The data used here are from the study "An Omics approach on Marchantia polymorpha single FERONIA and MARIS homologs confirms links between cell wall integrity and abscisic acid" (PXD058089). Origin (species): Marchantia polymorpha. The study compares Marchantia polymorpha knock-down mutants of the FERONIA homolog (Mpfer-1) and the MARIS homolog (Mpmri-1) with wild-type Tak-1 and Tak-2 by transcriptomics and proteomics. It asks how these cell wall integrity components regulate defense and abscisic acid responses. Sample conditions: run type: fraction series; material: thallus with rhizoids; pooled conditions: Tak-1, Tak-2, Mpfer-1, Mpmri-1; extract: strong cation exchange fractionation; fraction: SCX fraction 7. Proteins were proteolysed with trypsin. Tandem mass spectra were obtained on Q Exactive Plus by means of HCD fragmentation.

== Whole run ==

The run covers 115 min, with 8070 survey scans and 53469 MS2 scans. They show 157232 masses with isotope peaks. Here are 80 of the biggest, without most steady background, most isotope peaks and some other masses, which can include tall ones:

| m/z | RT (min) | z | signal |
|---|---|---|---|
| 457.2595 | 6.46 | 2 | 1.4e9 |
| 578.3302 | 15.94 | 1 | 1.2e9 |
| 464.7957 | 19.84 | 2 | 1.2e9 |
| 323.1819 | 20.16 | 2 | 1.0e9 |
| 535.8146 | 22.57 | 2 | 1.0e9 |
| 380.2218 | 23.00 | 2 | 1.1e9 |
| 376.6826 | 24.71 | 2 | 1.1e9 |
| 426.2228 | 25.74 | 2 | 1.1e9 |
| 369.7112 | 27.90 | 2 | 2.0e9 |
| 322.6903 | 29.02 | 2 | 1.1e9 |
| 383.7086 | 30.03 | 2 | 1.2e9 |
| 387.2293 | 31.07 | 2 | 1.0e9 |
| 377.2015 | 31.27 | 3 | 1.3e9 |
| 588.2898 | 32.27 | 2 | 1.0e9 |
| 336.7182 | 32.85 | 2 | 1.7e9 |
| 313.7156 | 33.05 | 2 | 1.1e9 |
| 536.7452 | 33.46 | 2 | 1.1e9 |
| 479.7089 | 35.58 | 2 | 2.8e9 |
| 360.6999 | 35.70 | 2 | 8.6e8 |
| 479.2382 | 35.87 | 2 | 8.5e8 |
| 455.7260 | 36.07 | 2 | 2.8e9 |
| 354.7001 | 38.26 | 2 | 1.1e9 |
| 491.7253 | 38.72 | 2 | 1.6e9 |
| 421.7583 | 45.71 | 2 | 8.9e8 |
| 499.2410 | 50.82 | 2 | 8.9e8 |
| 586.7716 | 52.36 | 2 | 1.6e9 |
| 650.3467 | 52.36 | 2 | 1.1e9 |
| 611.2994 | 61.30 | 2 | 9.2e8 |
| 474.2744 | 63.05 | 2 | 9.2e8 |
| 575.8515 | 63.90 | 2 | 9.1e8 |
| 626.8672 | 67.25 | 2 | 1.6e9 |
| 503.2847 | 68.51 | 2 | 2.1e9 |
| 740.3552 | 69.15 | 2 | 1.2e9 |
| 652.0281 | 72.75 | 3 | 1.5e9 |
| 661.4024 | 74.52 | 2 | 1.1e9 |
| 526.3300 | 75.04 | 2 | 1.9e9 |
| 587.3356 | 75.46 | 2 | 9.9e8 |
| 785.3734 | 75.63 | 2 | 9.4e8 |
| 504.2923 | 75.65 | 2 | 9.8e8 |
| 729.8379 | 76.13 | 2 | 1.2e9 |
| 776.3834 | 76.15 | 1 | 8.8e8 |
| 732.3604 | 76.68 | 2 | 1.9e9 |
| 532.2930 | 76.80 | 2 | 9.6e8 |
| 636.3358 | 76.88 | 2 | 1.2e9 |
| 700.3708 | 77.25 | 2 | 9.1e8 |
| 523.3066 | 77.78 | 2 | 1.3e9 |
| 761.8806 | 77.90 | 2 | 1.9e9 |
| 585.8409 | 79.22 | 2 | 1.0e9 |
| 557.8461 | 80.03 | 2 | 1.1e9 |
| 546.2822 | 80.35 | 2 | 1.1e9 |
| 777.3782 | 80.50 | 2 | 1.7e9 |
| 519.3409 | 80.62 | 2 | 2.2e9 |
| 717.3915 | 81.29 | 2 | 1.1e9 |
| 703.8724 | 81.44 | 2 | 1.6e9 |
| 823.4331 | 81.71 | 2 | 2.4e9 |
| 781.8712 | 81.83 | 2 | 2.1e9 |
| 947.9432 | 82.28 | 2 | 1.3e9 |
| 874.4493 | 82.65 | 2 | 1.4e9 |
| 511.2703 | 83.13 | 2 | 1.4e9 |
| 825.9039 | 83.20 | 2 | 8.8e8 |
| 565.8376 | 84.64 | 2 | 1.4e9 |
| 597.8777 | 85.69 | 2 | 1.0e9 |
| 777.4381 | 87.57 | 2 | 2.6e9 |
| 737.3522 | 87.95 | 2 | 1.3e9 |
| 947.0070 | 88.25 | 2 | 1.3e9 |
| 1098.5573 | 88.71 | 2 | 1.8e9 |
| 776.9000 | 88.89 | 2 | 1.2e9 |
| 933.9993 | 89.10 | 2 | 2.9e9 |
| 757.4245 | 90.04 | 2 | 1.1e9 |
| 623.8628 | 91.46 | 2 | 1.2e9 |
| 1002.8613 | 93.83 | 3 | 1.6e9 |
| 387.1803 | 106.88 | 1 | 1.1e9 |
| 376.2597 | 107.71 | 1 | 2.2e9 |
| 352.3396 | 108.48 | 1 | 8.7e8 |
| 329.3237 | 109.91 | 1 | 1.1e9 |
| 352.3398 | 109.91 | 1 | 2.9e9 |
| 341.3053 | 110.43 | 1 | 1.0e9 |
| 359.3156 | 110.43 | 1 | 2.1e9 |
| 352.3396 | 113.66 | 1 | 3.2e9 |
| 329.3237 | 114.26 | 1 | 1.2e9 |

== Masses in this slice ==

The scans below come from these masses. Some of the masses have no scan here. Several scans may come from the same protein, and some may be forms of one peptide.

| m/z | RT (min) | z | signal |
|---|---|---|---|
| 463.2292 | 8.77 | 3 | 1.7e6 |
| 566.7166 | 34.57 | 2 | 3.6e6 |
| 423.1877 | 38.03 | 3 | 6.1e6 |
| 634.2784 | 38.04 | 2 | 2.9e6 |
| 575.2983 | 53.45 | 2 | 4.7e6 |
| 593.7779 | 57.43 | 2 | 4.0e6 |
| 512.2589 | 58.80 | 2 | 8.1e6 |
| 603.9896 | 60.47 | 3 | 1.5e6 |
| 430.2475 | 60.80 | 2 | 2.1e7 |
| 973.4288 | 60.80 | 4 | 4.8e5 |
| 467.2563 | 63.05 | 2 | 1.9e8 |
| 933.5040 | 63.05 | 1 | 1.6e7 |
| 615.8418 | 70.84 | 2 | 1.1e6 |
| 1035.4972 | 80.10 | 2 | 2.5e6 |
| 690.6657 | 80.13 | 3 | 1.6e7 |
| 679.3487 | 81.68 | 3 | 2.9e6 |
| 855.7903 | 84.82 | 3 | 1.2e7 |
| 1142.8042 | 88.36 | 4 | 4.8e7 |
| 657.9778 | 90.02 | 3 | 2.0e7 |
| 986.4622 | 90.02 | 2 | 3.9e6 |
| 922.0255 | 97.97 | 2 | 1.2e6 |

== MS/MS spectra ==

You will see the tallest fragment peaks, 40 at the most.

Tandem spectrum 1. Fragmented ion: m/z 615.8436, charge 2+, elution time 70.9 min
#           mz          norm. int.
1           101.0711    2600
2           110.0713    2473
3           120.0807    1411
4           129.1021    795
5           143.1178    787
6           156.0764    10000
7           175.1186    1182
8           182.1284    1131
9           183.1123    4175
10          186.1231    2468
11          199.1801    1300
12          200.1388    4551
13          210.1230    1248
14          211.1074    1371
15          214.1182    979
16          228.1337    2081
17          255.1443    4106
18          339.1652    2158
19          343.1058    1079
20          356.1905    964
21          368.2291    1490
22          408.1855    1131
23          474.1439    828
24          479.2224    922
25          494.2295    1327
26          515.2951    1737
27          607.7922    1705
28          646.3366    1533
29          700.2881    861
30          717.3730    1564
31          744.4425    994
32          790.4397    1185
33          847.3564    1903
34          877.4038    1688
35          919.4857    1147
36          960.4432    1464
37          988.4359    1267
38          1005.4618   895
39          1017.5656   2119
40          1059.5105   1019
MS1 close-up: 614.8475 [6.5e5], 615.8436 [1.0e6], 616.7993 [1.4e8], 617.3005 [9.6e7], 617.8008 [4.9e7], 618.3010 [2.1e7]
Peak annotations: y1 at 175.1186 | a2 at 186.1231 | b2 at 214.1182 | y8 at 744.4425 | y11 at 1017.5656
Proposed sequence: NVSSVATGILGGR
Estimated confidence: probable, 90%
From: Uncharacterized protein (AXG93_2587s1520, A0A176WQP8)

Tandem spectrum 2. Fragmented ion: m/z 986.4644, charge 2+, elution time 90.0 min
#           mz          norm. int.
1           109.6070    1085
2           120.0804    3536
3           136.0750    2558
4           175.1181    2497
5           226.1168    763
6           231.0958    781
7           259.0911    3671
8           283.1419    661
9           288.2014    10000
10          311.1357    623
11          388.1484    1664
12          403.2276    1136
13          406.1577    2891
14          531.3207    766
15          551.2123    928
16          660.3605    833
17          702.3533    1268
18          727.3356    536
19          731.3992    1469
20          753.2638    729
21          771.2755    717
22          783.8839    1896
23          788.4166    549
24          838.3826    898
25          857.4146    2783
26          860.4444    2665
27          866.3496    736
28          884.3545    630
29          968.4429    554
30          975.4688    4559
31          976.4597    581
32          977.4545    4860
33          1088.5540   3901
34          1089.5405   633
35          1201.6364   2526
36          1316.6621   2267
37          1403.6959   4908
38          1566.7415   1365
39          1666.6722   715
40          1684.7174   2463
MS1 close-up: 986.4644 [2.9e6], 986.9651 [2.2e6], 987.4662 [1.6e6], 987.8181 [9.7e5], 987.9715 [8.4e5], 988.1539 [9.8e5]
Peak annotations: Imm-F at 120.0804 | Imm-Y at 136.0750 | y1 at 175.1181 | a2 at 231.0958 | b2 at 259.0911 | internal FY-28 at 283.1419 | y2 at 288.2014 | internal FY at 311.1357 | b3-18 at 388.1484 | y3 at 403.2276 | b3 at 406.1577 | y4 at 531.3207 | b4-18 at 551.2123 | y5 at 660.3605 | y12^2+ at 702.3533 | y6 at 731.3992 | b6-18 at 753.2638 | b6 at 771.2755 | y13^2+ at 783.8839 | y14^2+ at 857.4146 | y7 at 860.4444 | b7-18 at 866.3496 | b7 at 884.3545 | y8 at 975.4688 | precursor-18^2+ at 977.4545 | y9 at 1088.5540 | y10 at 1201.6364 | y11 at 1316.6621 | y12 at 1403.6959 | y13 at 1566.7415 | b14 at 1684.7174
Proposed sequence: EEFYSDLLDEAEKDIR
Estimated confidence: confident, 99%
From: Cobalamin-independent methionine synthase MetE C-terminal/archaeal domain-containing protein (MARPO_0028s0065, A0A2R6X9I8)

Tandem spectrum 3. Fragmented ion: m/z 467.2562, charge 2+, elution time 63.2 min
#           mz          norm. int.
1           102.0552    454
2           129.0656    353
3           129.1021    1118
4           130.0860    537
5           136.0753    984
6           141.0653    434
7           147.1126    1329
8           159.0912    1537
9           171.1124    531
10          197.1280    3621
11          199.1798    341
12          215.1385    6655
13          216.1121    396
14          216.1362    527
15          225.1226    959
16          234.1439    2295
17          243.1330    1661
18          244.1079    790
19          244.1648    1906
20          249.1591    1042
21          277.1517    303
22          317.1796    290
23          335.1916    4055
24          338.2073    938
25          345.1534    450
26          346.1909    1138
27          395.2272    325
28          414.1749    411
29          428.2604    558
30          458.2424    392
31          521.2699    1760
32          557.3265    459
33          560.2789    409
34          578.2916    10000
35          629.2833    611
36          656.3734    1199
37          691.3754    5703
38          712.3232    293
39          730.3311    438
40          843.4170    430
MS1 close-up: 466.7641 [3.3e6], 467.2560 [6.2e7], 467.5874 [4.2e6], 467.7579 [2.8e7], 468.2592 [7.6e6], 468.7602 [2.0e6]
Peak annotations: a1 at 102.0552 | y1-18 at 129.1021 | y1-17 at 130.0860 | y1 at 147.1126 | Imm-W at 159.0912 | internal LG at 171.1124 | a2 at 215.1385 | internal GW-28 at 216.1121 | y2-18 at 216.1362 | b2-18 at 225.1226 | y2 at 234.1439 | b2 at 243.1330 | internal GW at 244.1079 | y3-18 at 317.1796 | y3 at 335.1916 | b3-18 at 338.2073 | internal GWT at 345.1534 | y6^2+ at 346.1909 | b4-18 at 395.2272 | y4 at 521.2699 | y5-18 at 560.2789 | y5 at 578.2916 | y6 at 691.3754
Proposed sequence: ELLGWTSK
Estimated confidence: confident, 99%
From: NAD-dependent epimerase/dehydratase domain-containing protein (AXG93_369s1400, A0A176VVE5)

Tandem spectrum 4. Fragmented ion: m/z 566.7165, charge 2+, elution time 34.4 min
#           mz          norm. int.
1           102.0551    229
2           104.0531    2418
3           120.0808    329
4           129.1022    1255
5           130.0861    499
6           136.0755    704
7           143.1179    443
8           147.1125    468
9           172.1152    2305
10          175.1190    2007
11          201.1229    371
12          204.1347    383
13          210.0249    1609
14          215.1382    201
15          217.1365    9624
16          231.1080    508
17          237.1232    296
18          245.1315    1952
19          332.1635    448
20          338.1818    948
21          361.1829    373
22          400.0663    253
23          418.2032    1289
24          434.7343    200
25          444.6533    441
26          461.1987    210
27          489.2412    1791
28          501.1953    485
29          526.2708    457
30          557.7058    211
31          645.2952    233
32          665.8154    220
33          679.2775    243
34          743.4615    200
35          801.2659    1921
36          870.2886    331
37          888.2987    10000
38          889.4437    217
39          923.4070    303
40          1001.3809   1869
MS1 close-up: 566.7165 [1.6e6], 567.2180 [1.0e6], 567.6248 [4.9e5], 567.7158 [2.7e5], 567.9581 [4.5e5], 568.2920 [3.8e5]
Peak annotations: none
Proposed sequence: not identified

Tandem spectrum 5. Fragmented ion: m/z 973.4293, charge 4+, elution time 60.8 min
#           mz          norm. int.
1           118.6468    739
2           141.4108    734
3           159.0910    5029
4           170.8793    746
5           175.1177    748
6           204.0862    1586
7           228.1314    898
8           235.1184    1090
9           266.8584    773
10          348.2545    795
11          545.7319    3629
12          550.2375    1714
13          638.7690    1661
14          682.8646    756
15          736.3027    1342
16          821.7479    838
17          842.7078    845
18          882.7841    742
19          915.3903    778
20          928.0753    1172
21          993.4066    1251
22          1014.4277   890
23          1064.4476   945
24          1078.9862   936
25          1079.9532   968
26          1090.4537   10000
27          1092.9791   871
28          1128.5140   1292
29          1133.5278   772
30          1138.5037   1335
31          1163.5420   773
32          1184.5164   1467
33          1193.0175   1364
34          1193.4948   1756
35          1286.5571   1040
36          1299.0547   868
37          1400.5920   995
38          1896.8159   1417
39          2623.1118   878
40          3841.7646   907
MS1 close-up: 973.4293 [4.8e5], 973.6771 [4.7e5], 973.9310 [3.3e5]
Peak annotations: Imm-W at 159.0910 | y1 at 175.1177 | internal PH at 235.1184 | y10^2+ at 545.7319 | y5 at 550.2375 | y11^2+ at 638.7690 | y7 at 736.3027 | y9 at 993.4066 | y10 at 1090.4537 | b22^2+ at 1092.9791 | b23^2+ at 1128.5140 | b24-17^2+ at 1184.5164 | b24^2+ at 1193.0175 | b27-17^2+ at 1299.0547
Proposed sequence: LDPHPEGAQRPSAPGEEGC[Carbamidomethyl]AAGAEAGTWPEQADSGAC[Carbamidomethyl]R at M+1
Estimated confidence: possible, 60%
From: 3'-5' exonuclease domain-containing protein (AXG93_3818s1150, A0A176VHS0), if the peptide is right

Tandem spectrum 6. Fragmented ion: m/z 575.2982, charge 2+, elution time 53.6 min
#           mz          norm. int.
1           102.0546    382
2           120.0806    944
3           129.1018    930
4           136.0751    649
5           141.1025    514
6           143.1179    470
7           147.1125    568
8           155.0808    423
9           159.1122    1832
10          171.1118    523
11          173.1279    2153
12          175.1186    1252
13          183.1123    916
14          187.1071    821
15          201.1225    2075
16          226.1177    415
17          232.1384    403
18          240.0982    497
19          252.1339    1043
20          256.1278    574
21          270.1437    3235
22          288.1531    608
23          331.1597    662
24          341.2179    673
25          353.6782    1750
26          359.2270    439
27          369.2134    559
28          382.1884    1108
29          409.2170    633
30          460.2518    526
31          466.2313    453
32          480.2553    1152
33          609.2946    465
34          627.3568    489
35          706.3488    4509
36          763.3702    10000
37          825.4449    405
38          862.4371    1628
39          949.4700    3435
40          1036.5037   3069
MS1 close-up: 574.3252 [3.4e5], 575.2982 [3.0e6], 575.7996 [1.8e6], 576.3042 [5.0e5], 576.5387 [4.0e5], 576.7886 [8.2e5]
Peak annotations: Imm-E at 102.0546 | Imm-F at 120.0806 | internal GP at 155.0808 | internal SV-28 at 159.1122 | a2 at 173.1279 | y1 at 175.1186 | b2-18 at 183.1123 | internal SV at 187.1071 | b2 at 201.1225 | b3-18 at 270.1437 | b3 at 288.1531 | internal SSVG at 331.1597 | y6^2+ at 353.6782 | b4-18 at 369.2134 | y7^2+ at 382.1884 | y3 at 409.2170 | y9-18^2+ at 466.2313 | y4 at 480.2553 | y5 at 609.2946 | y6 at 706.3488 | y7 at 763.3702 | y8 at 862.4371 | y9 at 949.4700 | y10 at 1036.5037
Proposed sequence: ISSVGPEAFSR
Estimated confidence: confident, 99%
From: Senescence regulator (AXG93_2269s1060, A0A176VLC8)

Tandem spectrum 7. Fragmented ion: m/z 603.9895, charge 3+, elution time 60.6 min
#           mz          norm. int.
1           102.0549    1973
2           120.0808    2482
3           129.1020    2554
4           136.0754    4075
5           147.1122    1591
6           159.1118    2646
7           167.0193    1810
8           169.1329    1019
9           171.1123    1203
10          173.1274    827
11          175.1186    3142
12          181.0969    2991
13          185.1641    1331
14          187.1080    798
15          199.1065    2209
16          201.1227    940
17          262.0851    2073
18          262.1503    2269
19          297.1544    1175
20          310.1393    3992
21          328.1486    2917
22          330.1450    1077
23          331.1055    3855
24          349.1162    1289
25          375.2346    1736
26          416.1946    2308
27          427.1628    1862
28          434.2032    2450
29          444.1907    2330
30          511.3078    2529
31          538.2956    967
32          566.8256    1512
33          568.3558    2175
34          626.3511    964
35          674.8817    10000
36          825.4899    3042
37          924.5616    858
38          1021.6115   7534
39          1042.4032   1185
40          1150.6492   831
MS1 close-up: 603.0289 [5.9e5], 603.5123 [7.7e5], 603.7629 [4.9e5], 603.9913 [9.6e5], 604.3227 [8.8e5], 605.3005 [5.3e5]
Peak annotations: Imm-E at 102.0549 | y1-18 at 129.1020 | y1 at 147.1122 | internal PT-28 at 171.1123 | internal PT-18 at 181.0969 | internal PT at 199.1065 | y2-17 at 201.1227 | b3 at 262.0851 | internal PTE-18 at 310.1393 | internal PTE at 328.1486 | b4-18 at 331.1055 | b4 at 349.1162 | b5-18 at 444.1907 | y10^2+ at 511.3078 | y11-18^2+ at 566.8256 | y5 at 568.3558 | y12^2+ at 626.3511 | y13^2+ at 674.8817 | y8 at 825.4899 | y9 at 924.5616 | y10 at 1021.6115 | y11 at 1150.6492
Proposed sequence: GGM[Oxidation]SIPTEPVGSLPRPAK
Estimated confidence: confident, 99%
From: Cobalamin-independent methionine synthase MetE C-terminal/archaeal domain-containing protein (MARPO_0028s0065, A0A2R6X9I8)

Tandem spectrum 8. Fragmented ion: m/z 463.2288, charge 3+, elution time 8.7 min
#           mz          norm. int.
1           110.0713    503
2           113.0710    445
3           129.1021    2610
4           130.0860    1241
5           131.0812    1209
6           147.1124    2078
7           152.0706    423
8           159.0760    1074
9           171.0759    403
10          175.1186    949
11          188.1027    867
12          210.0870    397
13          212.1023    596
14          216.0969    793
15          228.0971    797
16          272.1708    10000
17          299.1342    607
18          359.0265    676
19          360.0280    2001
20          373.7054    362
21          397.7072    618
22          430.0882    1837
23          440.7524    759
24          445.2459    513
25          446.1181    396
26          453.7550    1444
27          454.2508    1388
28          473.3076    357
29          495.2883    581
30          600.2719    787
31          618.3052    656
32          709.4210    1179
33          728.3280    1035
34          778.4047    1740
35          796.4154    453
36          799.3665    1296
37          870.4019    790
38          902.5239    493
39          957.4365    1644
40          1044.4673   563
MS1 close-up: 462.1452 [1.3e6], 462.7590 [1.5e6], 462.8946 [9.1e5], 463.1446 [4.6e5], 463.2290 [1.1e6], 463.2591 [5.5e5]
Peak annotations: a2 at 131.0812 | b2 at 159.0760 | y1 at 175.1186 | b3-18 at 228.0971 | y2 at 272.1708 | b4-18 at 299.1342 | y7-18 at 796.4154
Proposed sequence: ASSAAQGSPSRDPR at M+1
Estimated confidence: possible, 60%
From: Senescence regulator (AXG93_2269s1060, A0A176VLC8), if the peptide is right

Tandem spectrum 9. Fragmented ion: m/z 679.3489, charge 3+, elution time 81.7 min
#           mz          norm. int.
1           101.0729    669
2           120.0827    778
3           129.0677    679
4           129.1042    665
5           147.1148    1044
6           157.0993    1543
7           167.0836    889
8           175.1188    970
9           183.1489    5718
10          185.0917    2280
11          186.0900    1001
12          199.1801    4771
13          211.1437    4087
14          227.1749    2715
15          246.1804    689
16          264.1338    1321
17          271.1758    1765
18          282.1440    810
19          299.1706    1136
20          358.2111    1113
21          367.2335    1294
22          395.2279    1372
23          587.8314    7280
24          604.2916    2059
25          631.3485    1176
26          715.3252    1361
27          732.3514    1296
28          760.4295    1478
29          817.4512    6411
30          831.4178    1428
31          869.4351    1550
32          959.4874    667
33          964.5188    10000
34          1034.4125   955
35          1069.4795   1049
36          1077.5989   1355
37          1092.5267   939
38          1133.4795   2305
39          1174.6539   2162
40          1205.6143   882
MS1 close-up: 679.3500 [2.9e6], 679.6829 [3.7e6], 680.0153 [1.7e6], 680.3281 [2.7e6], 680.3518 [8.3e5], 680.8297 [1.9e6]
Peak annotations: a2 at 101.0729 | b2 at 129.0677 | y1 at 147.1148 | b3 at 186.0900 | y2 at 246.1804 | a4 at 271.1758 | b4 at 299.1706 | y6 at 604.2916 | y7-17 at 715.3252 | y7 at 732.3514 | y8 at 831.4178 | y16^2+ at 869.4351 | b11 at 1092.5267 | b12 at 1205.6143
Proposed sequence: AGGLLEEGHDLLVQGGDEVK
Estimated confidence: probable, 90%
From: Uncharacterized protein (AXG93_2587s1520, A0A176WQP8)

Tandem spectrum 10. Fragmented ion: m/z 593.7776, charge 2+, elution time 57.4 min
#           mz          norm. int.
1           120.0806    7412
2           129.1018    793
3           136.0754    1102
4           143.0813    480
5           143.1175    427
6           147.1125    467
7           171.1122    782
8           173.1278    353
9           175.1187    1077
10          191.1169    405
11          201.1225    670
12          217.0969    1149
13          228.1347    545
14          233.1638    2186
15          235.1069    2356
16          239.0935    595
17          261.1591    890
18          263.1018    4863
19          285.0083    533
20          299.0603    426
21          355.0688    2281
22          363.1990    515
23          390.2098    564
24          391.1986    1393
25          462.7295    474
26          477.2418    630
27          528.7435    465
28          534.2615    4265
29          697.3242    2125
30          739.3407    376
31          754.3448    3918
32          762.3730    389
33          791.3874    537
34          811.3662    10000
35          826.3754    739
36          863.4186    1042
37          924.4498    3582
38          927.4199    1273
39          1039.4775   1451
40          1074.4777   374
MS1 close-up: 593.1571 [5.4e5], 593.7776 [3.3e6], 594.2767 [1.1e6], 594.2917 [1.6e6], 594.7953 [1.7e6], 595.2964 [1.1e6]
Peak annotations: Imm-F at 120.0806 | Imm-Y at 136.0754 | internal LG-28 at 143.1175 | internal LG at 171.1122 | y1 at 175.1187 | internal LGG at 228.1347 | a2 at 235.1069 | b2 at 263.1018 | y3 at 390.2098 | internal LGGY at 391.1986 | y9^2+ at 462.7295 | y4 at 477.2418 | y5 at 534.2615 | y6 at 697.3242 | y7 at 754.3448 | y8 at 811.3662 | y9 at 924.4498 | y10 at 1039.4775
Proposed sequence: FDLGGYGSSQR
Estimated confidence: confident, 99%
From: Senescence regulator (AXG93_2269s1060, A0A176VLC8)

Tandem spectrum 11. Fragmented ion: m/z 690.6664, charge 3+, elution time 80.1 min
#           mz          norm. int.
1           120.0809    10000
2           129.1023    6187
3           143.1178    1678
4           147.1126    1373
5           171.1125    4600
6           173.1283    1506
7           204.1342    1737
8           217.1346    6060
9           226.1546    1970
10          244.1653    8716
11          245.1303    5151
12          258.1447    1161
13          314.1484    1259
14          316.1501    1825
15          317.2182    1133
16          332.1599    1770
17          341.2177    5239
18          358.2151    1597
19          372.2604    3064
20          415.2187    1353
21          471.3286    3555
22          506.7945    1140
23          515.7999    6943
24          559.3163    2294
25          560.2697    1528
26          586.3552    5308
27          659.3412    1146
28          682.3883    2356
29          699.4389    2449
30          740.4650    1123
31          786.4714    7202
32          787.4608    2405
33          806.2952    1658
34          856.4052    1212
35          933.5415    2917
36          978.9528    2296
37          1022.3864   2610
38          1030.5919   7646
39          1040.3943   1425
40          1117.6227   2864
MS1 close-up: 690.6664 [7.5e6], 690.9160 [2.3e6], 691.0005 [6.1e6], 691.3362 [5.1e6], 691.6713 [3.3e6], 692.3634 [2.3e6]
Peak annotations: Imm-F at 120.0809 | y1-18 at 129.1023 | a2 at 143.1178 | y1 at 147.1126 | b2 at 171.1125 | internal PF-28 at 217.1346 | y2-18 at 226.1546 | y2 at 244.1653 | internal PF at 245.1303 | b3 at 258.1447 | internal FSP-18 at 314.1484 | internal SID at 316.1501 | internal FSP at 332.1599 | y6-18^2+ at 341.2177 | y3 at 372.2604 | internal SIDV at 415.2187 | y4 at 471.3286 | y9-18^2+ at 506.7945 | y9^2+ at 515.7999 | y10^2+ at 559.3163 | internal PFSID at 560.2697 | y5 at 586.3552 | internal PFSIDV at 659.3412 | y6 at 699.4389 | y7 at 786.4714 | b8 at 806.2952 | y15^2+ at 856.4052 | y8 at 933.5415 | y18^2+ at 978.9528 | b10-18 at 1022.3864 | y9 at 1030.5919 | b10 at 1040.3943 | y10 at 1117.6227
Proposed sequence: LGSTDDC[Carbamidomethyl]GFSPFSIDVKPK
Estimated confidence: confident, 99%
From: Cobalamin-independent methionine synthase MetE C-terminal/archaeal domain-containing protein (MARPO_0028s0065, A0A2R6X9I8)

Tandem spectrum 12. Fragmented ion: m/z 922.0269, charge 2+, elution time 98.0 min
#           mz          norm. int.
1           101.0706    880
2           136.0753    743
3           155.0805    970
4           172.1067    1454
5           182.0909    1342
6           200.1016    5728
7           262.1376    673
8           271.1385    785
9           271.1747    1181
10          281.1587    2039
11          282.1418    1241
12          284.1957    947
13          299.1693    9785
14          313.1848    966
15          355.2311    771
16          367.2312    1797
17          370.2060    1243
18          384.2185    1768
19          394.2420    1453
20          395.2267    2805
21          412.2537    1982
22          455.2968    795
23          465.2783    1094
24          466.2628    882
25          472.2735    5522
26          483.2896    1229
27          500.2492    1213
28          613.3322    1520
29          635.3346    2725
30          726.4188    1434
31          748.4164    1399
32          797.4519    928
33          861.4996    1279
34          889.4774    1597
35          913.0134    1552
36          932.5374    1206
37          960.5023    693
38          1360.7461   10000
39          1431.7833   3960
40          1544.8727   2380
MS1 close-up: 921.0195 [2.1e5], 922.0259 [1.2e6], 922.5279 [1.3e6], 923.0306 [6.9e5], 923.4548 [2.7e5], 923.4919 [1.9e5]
Peak annotations: a1 at 101.0706 | Imm-Y at 136.0753 | a2 at 172.1067 | b2-18 at 182.0909 | b2 at 200.1016 | y2 at 262.1376 | a3 at 271.1747 | b3-18 at 281.1587 | b3-17 at 282.1418 | internal AVI at 284.1957 | b3 at 299.1693 | internal AVIA at 355.2311 | b4-18 at 394.2420 | b4-17 at 395.2267 | b4 at 412.2537 | a5 at 455.2968 | b5-18 at 465.2783 | b5-17 at 466.2628 | y4 at 472.2735 | b5 at 483.2896 | internal PSMLA at 500.2492 | internal PSMLAL at 613.3322 | y5 at 635.3346 | y6 at 748.4164 | y7 at 861.4996 | precursor-18^2+ at 913.0134 | y8 at 932.5374 | y12 at 1360.7461 | y13 at 1431.7833 | y14 at 1544.8727
Proposed sequence: QAVIAPSMLALLYPLDK
Estimated confidence: confident, 99%
From: Cobalamin-independent methionine synthase MetE C-terminal/archaeal domain-containing protein (MARPO_0028s0065, A0A2R6X9I8)

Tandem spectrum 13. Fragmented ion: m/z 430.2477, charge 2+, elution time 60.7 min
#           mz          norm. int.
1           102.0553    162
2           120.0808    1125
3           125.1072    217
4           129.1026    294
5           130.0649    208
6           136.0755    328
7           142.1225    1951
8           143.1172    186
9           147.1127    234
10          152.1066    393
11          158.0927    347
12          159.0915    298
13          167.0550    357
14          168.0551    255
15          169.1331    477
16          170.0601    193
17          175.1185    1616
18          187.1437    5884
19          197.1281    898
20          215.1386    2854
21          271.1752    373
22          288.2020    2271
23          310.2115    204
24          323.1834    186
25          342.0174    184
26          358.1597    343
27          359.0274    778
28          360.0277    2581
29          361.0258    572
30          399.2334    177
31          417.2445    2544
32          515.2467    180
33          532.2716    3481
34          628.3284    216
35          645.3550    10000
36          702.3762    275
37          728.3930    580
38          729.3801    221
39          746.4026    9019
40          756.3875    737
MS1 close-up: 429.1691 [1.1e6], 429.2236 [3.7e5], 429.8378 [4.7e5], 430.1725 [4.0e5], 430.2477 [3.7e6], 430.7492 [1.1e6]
Peak annotations: Imm-E at 102.0553 | y1-17 at 158.0927 | y1 at 175.1185 | a2 at 187.1437 | b2-18 at 197.1281 | b2 at 215.1386 | y2-17 at 271.1752 | y2 at 288.2020 | b3-18 at 310.2115 | y5^2+ at 323.1834 | internal LDE at 358.1597 | y3-18 at 399.2334 | y3 at 417.2445 | y4-17 at 515.2467 | y4 at 532.2716 | y5-17 at 628.3284 | y5 at 645.3550 | y6-18 at 728.3930 | y6-17 at 729.3801 | y6 at 746.4026
Proposed sequence: ITLDELR
Estimated confidence: confident, 99%
From: Cobalamin-independent methionine synthase MetE C-terminal/archaeal domain-containing protein (MARPO_0028s0065, A0A2R6X9I8)

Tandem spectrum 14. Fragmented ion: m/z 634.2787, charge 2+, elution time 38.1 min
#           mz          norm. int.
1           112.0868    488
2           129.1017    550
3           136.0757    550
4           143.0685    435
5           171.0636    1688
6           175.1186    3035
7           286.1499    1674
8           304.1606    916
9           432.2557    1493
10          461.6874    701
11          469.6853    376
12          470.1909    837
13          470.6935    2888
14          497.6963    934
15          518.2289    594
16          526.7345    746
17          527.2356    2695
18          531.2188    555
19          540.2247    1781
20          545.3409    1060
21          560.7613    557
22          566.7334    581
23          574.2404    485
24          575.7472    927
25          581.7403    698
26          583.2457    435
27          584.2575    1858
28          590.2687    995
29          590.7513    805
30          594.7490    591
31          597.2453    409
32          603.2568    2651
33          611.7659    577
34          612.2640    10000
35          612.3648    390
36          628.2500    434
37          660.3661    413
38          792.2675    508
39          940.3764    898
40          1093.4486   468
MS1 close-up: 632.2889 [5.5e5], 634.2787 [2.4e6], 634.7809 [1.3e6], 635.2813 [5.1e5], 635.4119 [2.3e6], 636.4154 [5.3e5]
Peak annotations: Imm-R-17 at 112.0868 | y1 at 175.1186 | y2-18 at 286.1499 | y2 at 304.1606 | y3 at 432.2557 | y7^2+ at 470.1909 | y8^2+ at 526.7345 | y4 at 545.3409 | y5 at 660.3661
Proposed sequence: TNLPEDLKER with an iron(III) ion in place of three protons (+52.911 Da); the site is not settled
Estimated confidence: probable, 90%
From: NAD-dependent epimerase/dehydratase domain-containing protein (AXG93_369s1400, A0A176VVE5)

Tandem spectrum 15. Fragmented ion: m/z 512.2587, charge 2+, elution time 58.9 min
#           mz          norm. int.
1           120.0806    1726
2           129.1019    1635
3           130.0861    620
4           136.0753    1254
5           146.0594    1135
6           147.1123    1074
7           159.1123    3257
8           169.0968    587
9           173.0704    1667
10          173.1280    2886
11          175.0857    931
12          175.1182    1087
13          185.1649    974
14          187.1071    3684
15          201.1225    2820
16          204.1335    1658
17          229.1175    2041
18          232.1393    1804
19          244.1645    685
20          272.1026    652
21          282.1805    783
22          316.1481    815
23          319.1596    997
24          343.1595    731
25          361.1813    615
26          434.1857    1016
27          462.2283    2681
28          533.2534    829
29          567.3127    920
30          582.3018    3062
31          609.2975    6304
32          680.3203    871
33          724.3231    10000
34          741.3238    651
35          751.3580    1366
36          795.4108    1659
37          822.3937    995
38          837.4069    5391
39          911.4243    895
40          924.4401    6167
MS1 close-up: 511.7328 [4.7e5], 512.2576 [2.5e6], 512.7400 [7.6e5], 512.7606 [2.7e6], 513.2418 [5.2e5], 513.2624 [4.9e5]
Peak annotations: Imm-F at 120.0806 | a2 at 159.1123 | b2-18 at 169.0968 | internal SI-28 at 173.1280 | y1 at 175.1182 | b2 at 187.1071 | internal SI at 201.1225 | internal ID at 229.1175 | y2 at 232.1393 | b3-18 at 282.1805 | internal SID at 316.1481 | y3 at 361.1813 | y4 at 462.2283 | y5 at 609.2975 | y6 at 724.3231 | y7 at 837.4069 | y8 at 924.4401
Proposed sequence: VSIDFTEGR
Estimated confidence: confident, 99%
From: Cobalamin-independent methionine synthase MetE C-terminal/archaeal domain-containing protein (MARPO_0028s0065, A0A2R6X9I8)

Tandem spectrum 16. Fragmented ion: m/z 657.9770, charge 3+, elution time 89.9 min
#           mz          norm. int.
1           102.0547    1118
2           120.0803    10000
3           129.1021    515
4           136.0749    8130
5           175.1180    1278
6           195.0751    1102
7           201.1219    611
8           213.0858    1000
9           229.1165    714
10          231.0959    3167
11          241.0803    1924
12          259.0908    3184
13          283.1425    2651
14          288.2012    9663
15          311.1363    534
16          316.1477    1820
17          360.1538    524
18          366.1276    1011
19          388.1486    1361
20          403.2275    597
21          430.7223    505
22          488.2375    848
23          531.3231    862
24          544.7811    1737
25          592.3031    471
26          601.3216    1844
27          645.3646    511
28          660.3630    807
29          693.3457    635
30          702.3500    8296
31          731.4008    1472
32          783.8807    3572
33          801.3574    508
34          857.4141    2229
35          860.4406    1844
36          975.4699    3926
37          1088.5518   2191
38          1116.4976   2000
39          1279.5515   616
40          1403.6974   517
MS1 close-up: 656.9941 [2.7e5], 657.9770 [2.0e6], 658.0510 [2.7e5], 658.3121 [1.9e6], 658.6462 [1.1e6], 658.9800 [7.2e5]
Same neutral mass as scan 2, in a different charge state and at about the same time. Recurring here: scan 2's y6, y7, y8, y9, y12, y12^2+, y13^2+ and y14^2+.
Peak annotations: a1 at 102.0547 | Imm-F at 120.0803 | Imm-Y at 136.0749 | y1 at 175.1180 | internal DL-28 at 201.1219 | internal DL at 229.1165 | a2 at 231.0959 | b2-18 at 241.0803 | b2 at 259.0908 | internal FY-28 at 283.1425 | y2 at 288.2012 | internal FY at 311.1363 | internal SDL at 316.1477 | internal YSD at 366.1276 | b3-18 at 388.1486 | y3 at 403.2275 | y7^2+ at 430.7223 | y8^2+ at 488.2375 | y4 at 531.3231 | y9^2+ at 544.7811 | y10^2+ at 601.3216 | y5 at 660.3630 | y12-18^2+ at 693.3457 | y12^2+ at 702.3500 | y6 at 731.4008 | y13^2+ at 783.8807 | y14^2+ at 857.4141 | y7 at 860.4406 | y8 at 975.4699 | y9 at 1088.5518 | y12 at 1403.6974
Proposed sequence: EEFYSDLLDEAEKDIR
Estimated confidence: confident, 99%
From: Cobalamin-independent methionine synthase MetE C-terminal/archaeal domain-containing protein (MARPO_0028s0065, A0A2R6X9I8)

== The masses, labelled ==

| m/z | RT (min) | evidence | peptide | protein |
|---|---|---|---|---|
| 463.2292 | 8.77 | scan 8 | ASSAAQGSPSRDPR at M+1 (uncertain) | Senescence regulator (A0A176VLC8), if the peptide is right |
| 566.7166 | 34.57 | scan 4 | unassigned | - |
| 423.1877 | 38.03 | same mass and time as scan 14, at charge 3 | TNLPEDLKER with an iron(III) ion in place of three protons (+52.911 Da); the site is not settled | NAD-dependent epimerase/dehydratase domain-containing protein (A0A176VVE5) |
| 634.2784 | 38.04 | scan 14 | TNLPEDLKER, carrying an iron(III) ion in place of three protons (+52.911 Da) at an undetermined site | NAD-dependent epimerase/dehydratase domain-containing protein (A0A176VVE5) |
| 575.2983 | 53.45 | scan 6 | ISSVGPEAFSR | Senescence regulator (A0A176VLC8) |
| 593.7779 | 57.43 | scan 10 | FDLGGYGSSQR | Senescence regulator (A0A176VLC8) |
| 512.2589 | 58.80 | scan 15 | VSIDFTEGR | Cobalamin-independent methionine synthase MetE C-terminal/archaeal domain-containing protein (A0A2R6X9I8) |
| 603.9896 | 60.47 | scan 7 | GGM[Oxidation]SIPTEPVGSLPRPAK | Cobalamin-independent methionine synthase MetE C-terminal/archaeal domain-containing protein (A0A2R6X9I8) |
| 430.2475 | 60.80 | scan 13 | ITLDELR | Cobalamin-independent methionine synthase MetE C-terminal/archaeal domain-containing protein (A0A2R6X9I8) |
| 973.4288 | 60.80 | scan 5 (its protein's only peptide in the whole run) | LDPHPEGAQRPSAPGEEGC[Carbamidomethyl]AAGAEAGTWPEQADSGAC[Carbamidomethyl]R at M+1 (uncertain) | 3'-5' exonuclease domain-containing protein (A0A176VHS0), if the peptide is right (rests on one peptide) |
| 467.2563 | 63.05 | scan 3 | ELLGWTSK | NAD-dependent epimerase/dehydratase domain-containing protein (A0A176VVE5) |
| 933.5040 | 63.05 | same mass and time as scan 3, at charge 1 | ELLGWTSK | NAD-dependent epimerase/dehydratase domain-containing protein (A0A176VVE5) |
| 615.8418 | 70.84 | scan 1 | NVSSVATGILGGR | Uncharacterized protein (A0A176WQP8) |
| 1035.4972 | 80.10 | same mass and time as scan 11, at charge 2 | LGSTDDC[Carbamidomethyl]GFSPFSIDVKPK | Cobalamin-independent methionine synthase MetE C-terminal/archaeal domain-containing protein (A0A2R6X9I8) |
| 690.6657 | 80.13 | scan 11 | LGSTDDC[Carbamidomethyl]GFSPFSIDVKPK | Cobalamin-independent methionine synthase MetE C-terminal/archaeal domain-containing protein (A0A2R6X9I8) |
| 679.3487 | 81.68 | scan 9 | AGGLLEEGHDLLVQGGDEVK | Uncharacterized protein (A0A176WQP8) |
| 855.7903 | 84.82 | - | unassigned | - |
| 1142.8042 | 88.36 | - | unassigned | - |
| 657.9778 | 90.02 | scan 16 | EEFYSDLLDEAEKDIR | Cobalamin-independent methionine synthase MetE C-terminal/archaeal domain-containing protein (A0A2R6X9I8) |
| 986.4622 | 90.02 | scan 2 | EEFYSDLLDEAEKDIR | Cobalamin-independent methionine synthase MetE C-terminal/archaeal domain-containing protein (A0A2R6X9I8) |
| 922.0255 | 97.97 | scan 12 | QAVIAPSMLALLYPLDK | Cobalamin-independent methionine synthase MetE C-terminal/archaeal domain-containing protein (A0A2R6X9I8) |

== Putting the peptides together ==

- Scans 1 and 9: 2 peptides of Uncharacterized protein (AXG93_2587s1520, A0A176WQP8). These scans cover residues 117-129 and 171-190 of its 236 residues.
- Scans 2, 7, 11, 12, 13, 15 and 16: 6 peptides of Cobalamin-independent methionine synthase MetE C-terminal/archaeal domain-containing protein (MARPO_0028s0065, A0A2R6X9I8). These scans cover residues 2-19, 32-38, 137-153, 161-176, 186-194 and 334-352 of its 383 residues.
- Scans 3 and 14: 2 peptides of NAD-dependent epimerase/dehydratase domain-containing protein (AXG93_369s1400, A0A176VVE5). These scans cover residues 419-436 of its 468 residues.
- Scans 6 and 10: 2 peptides of Senescence regulator (AXG93_2269s1060, A0A176VLC8). These scans cover residues 256-266 and 337-347 of its 531 residues. Scan 8 may belong here too.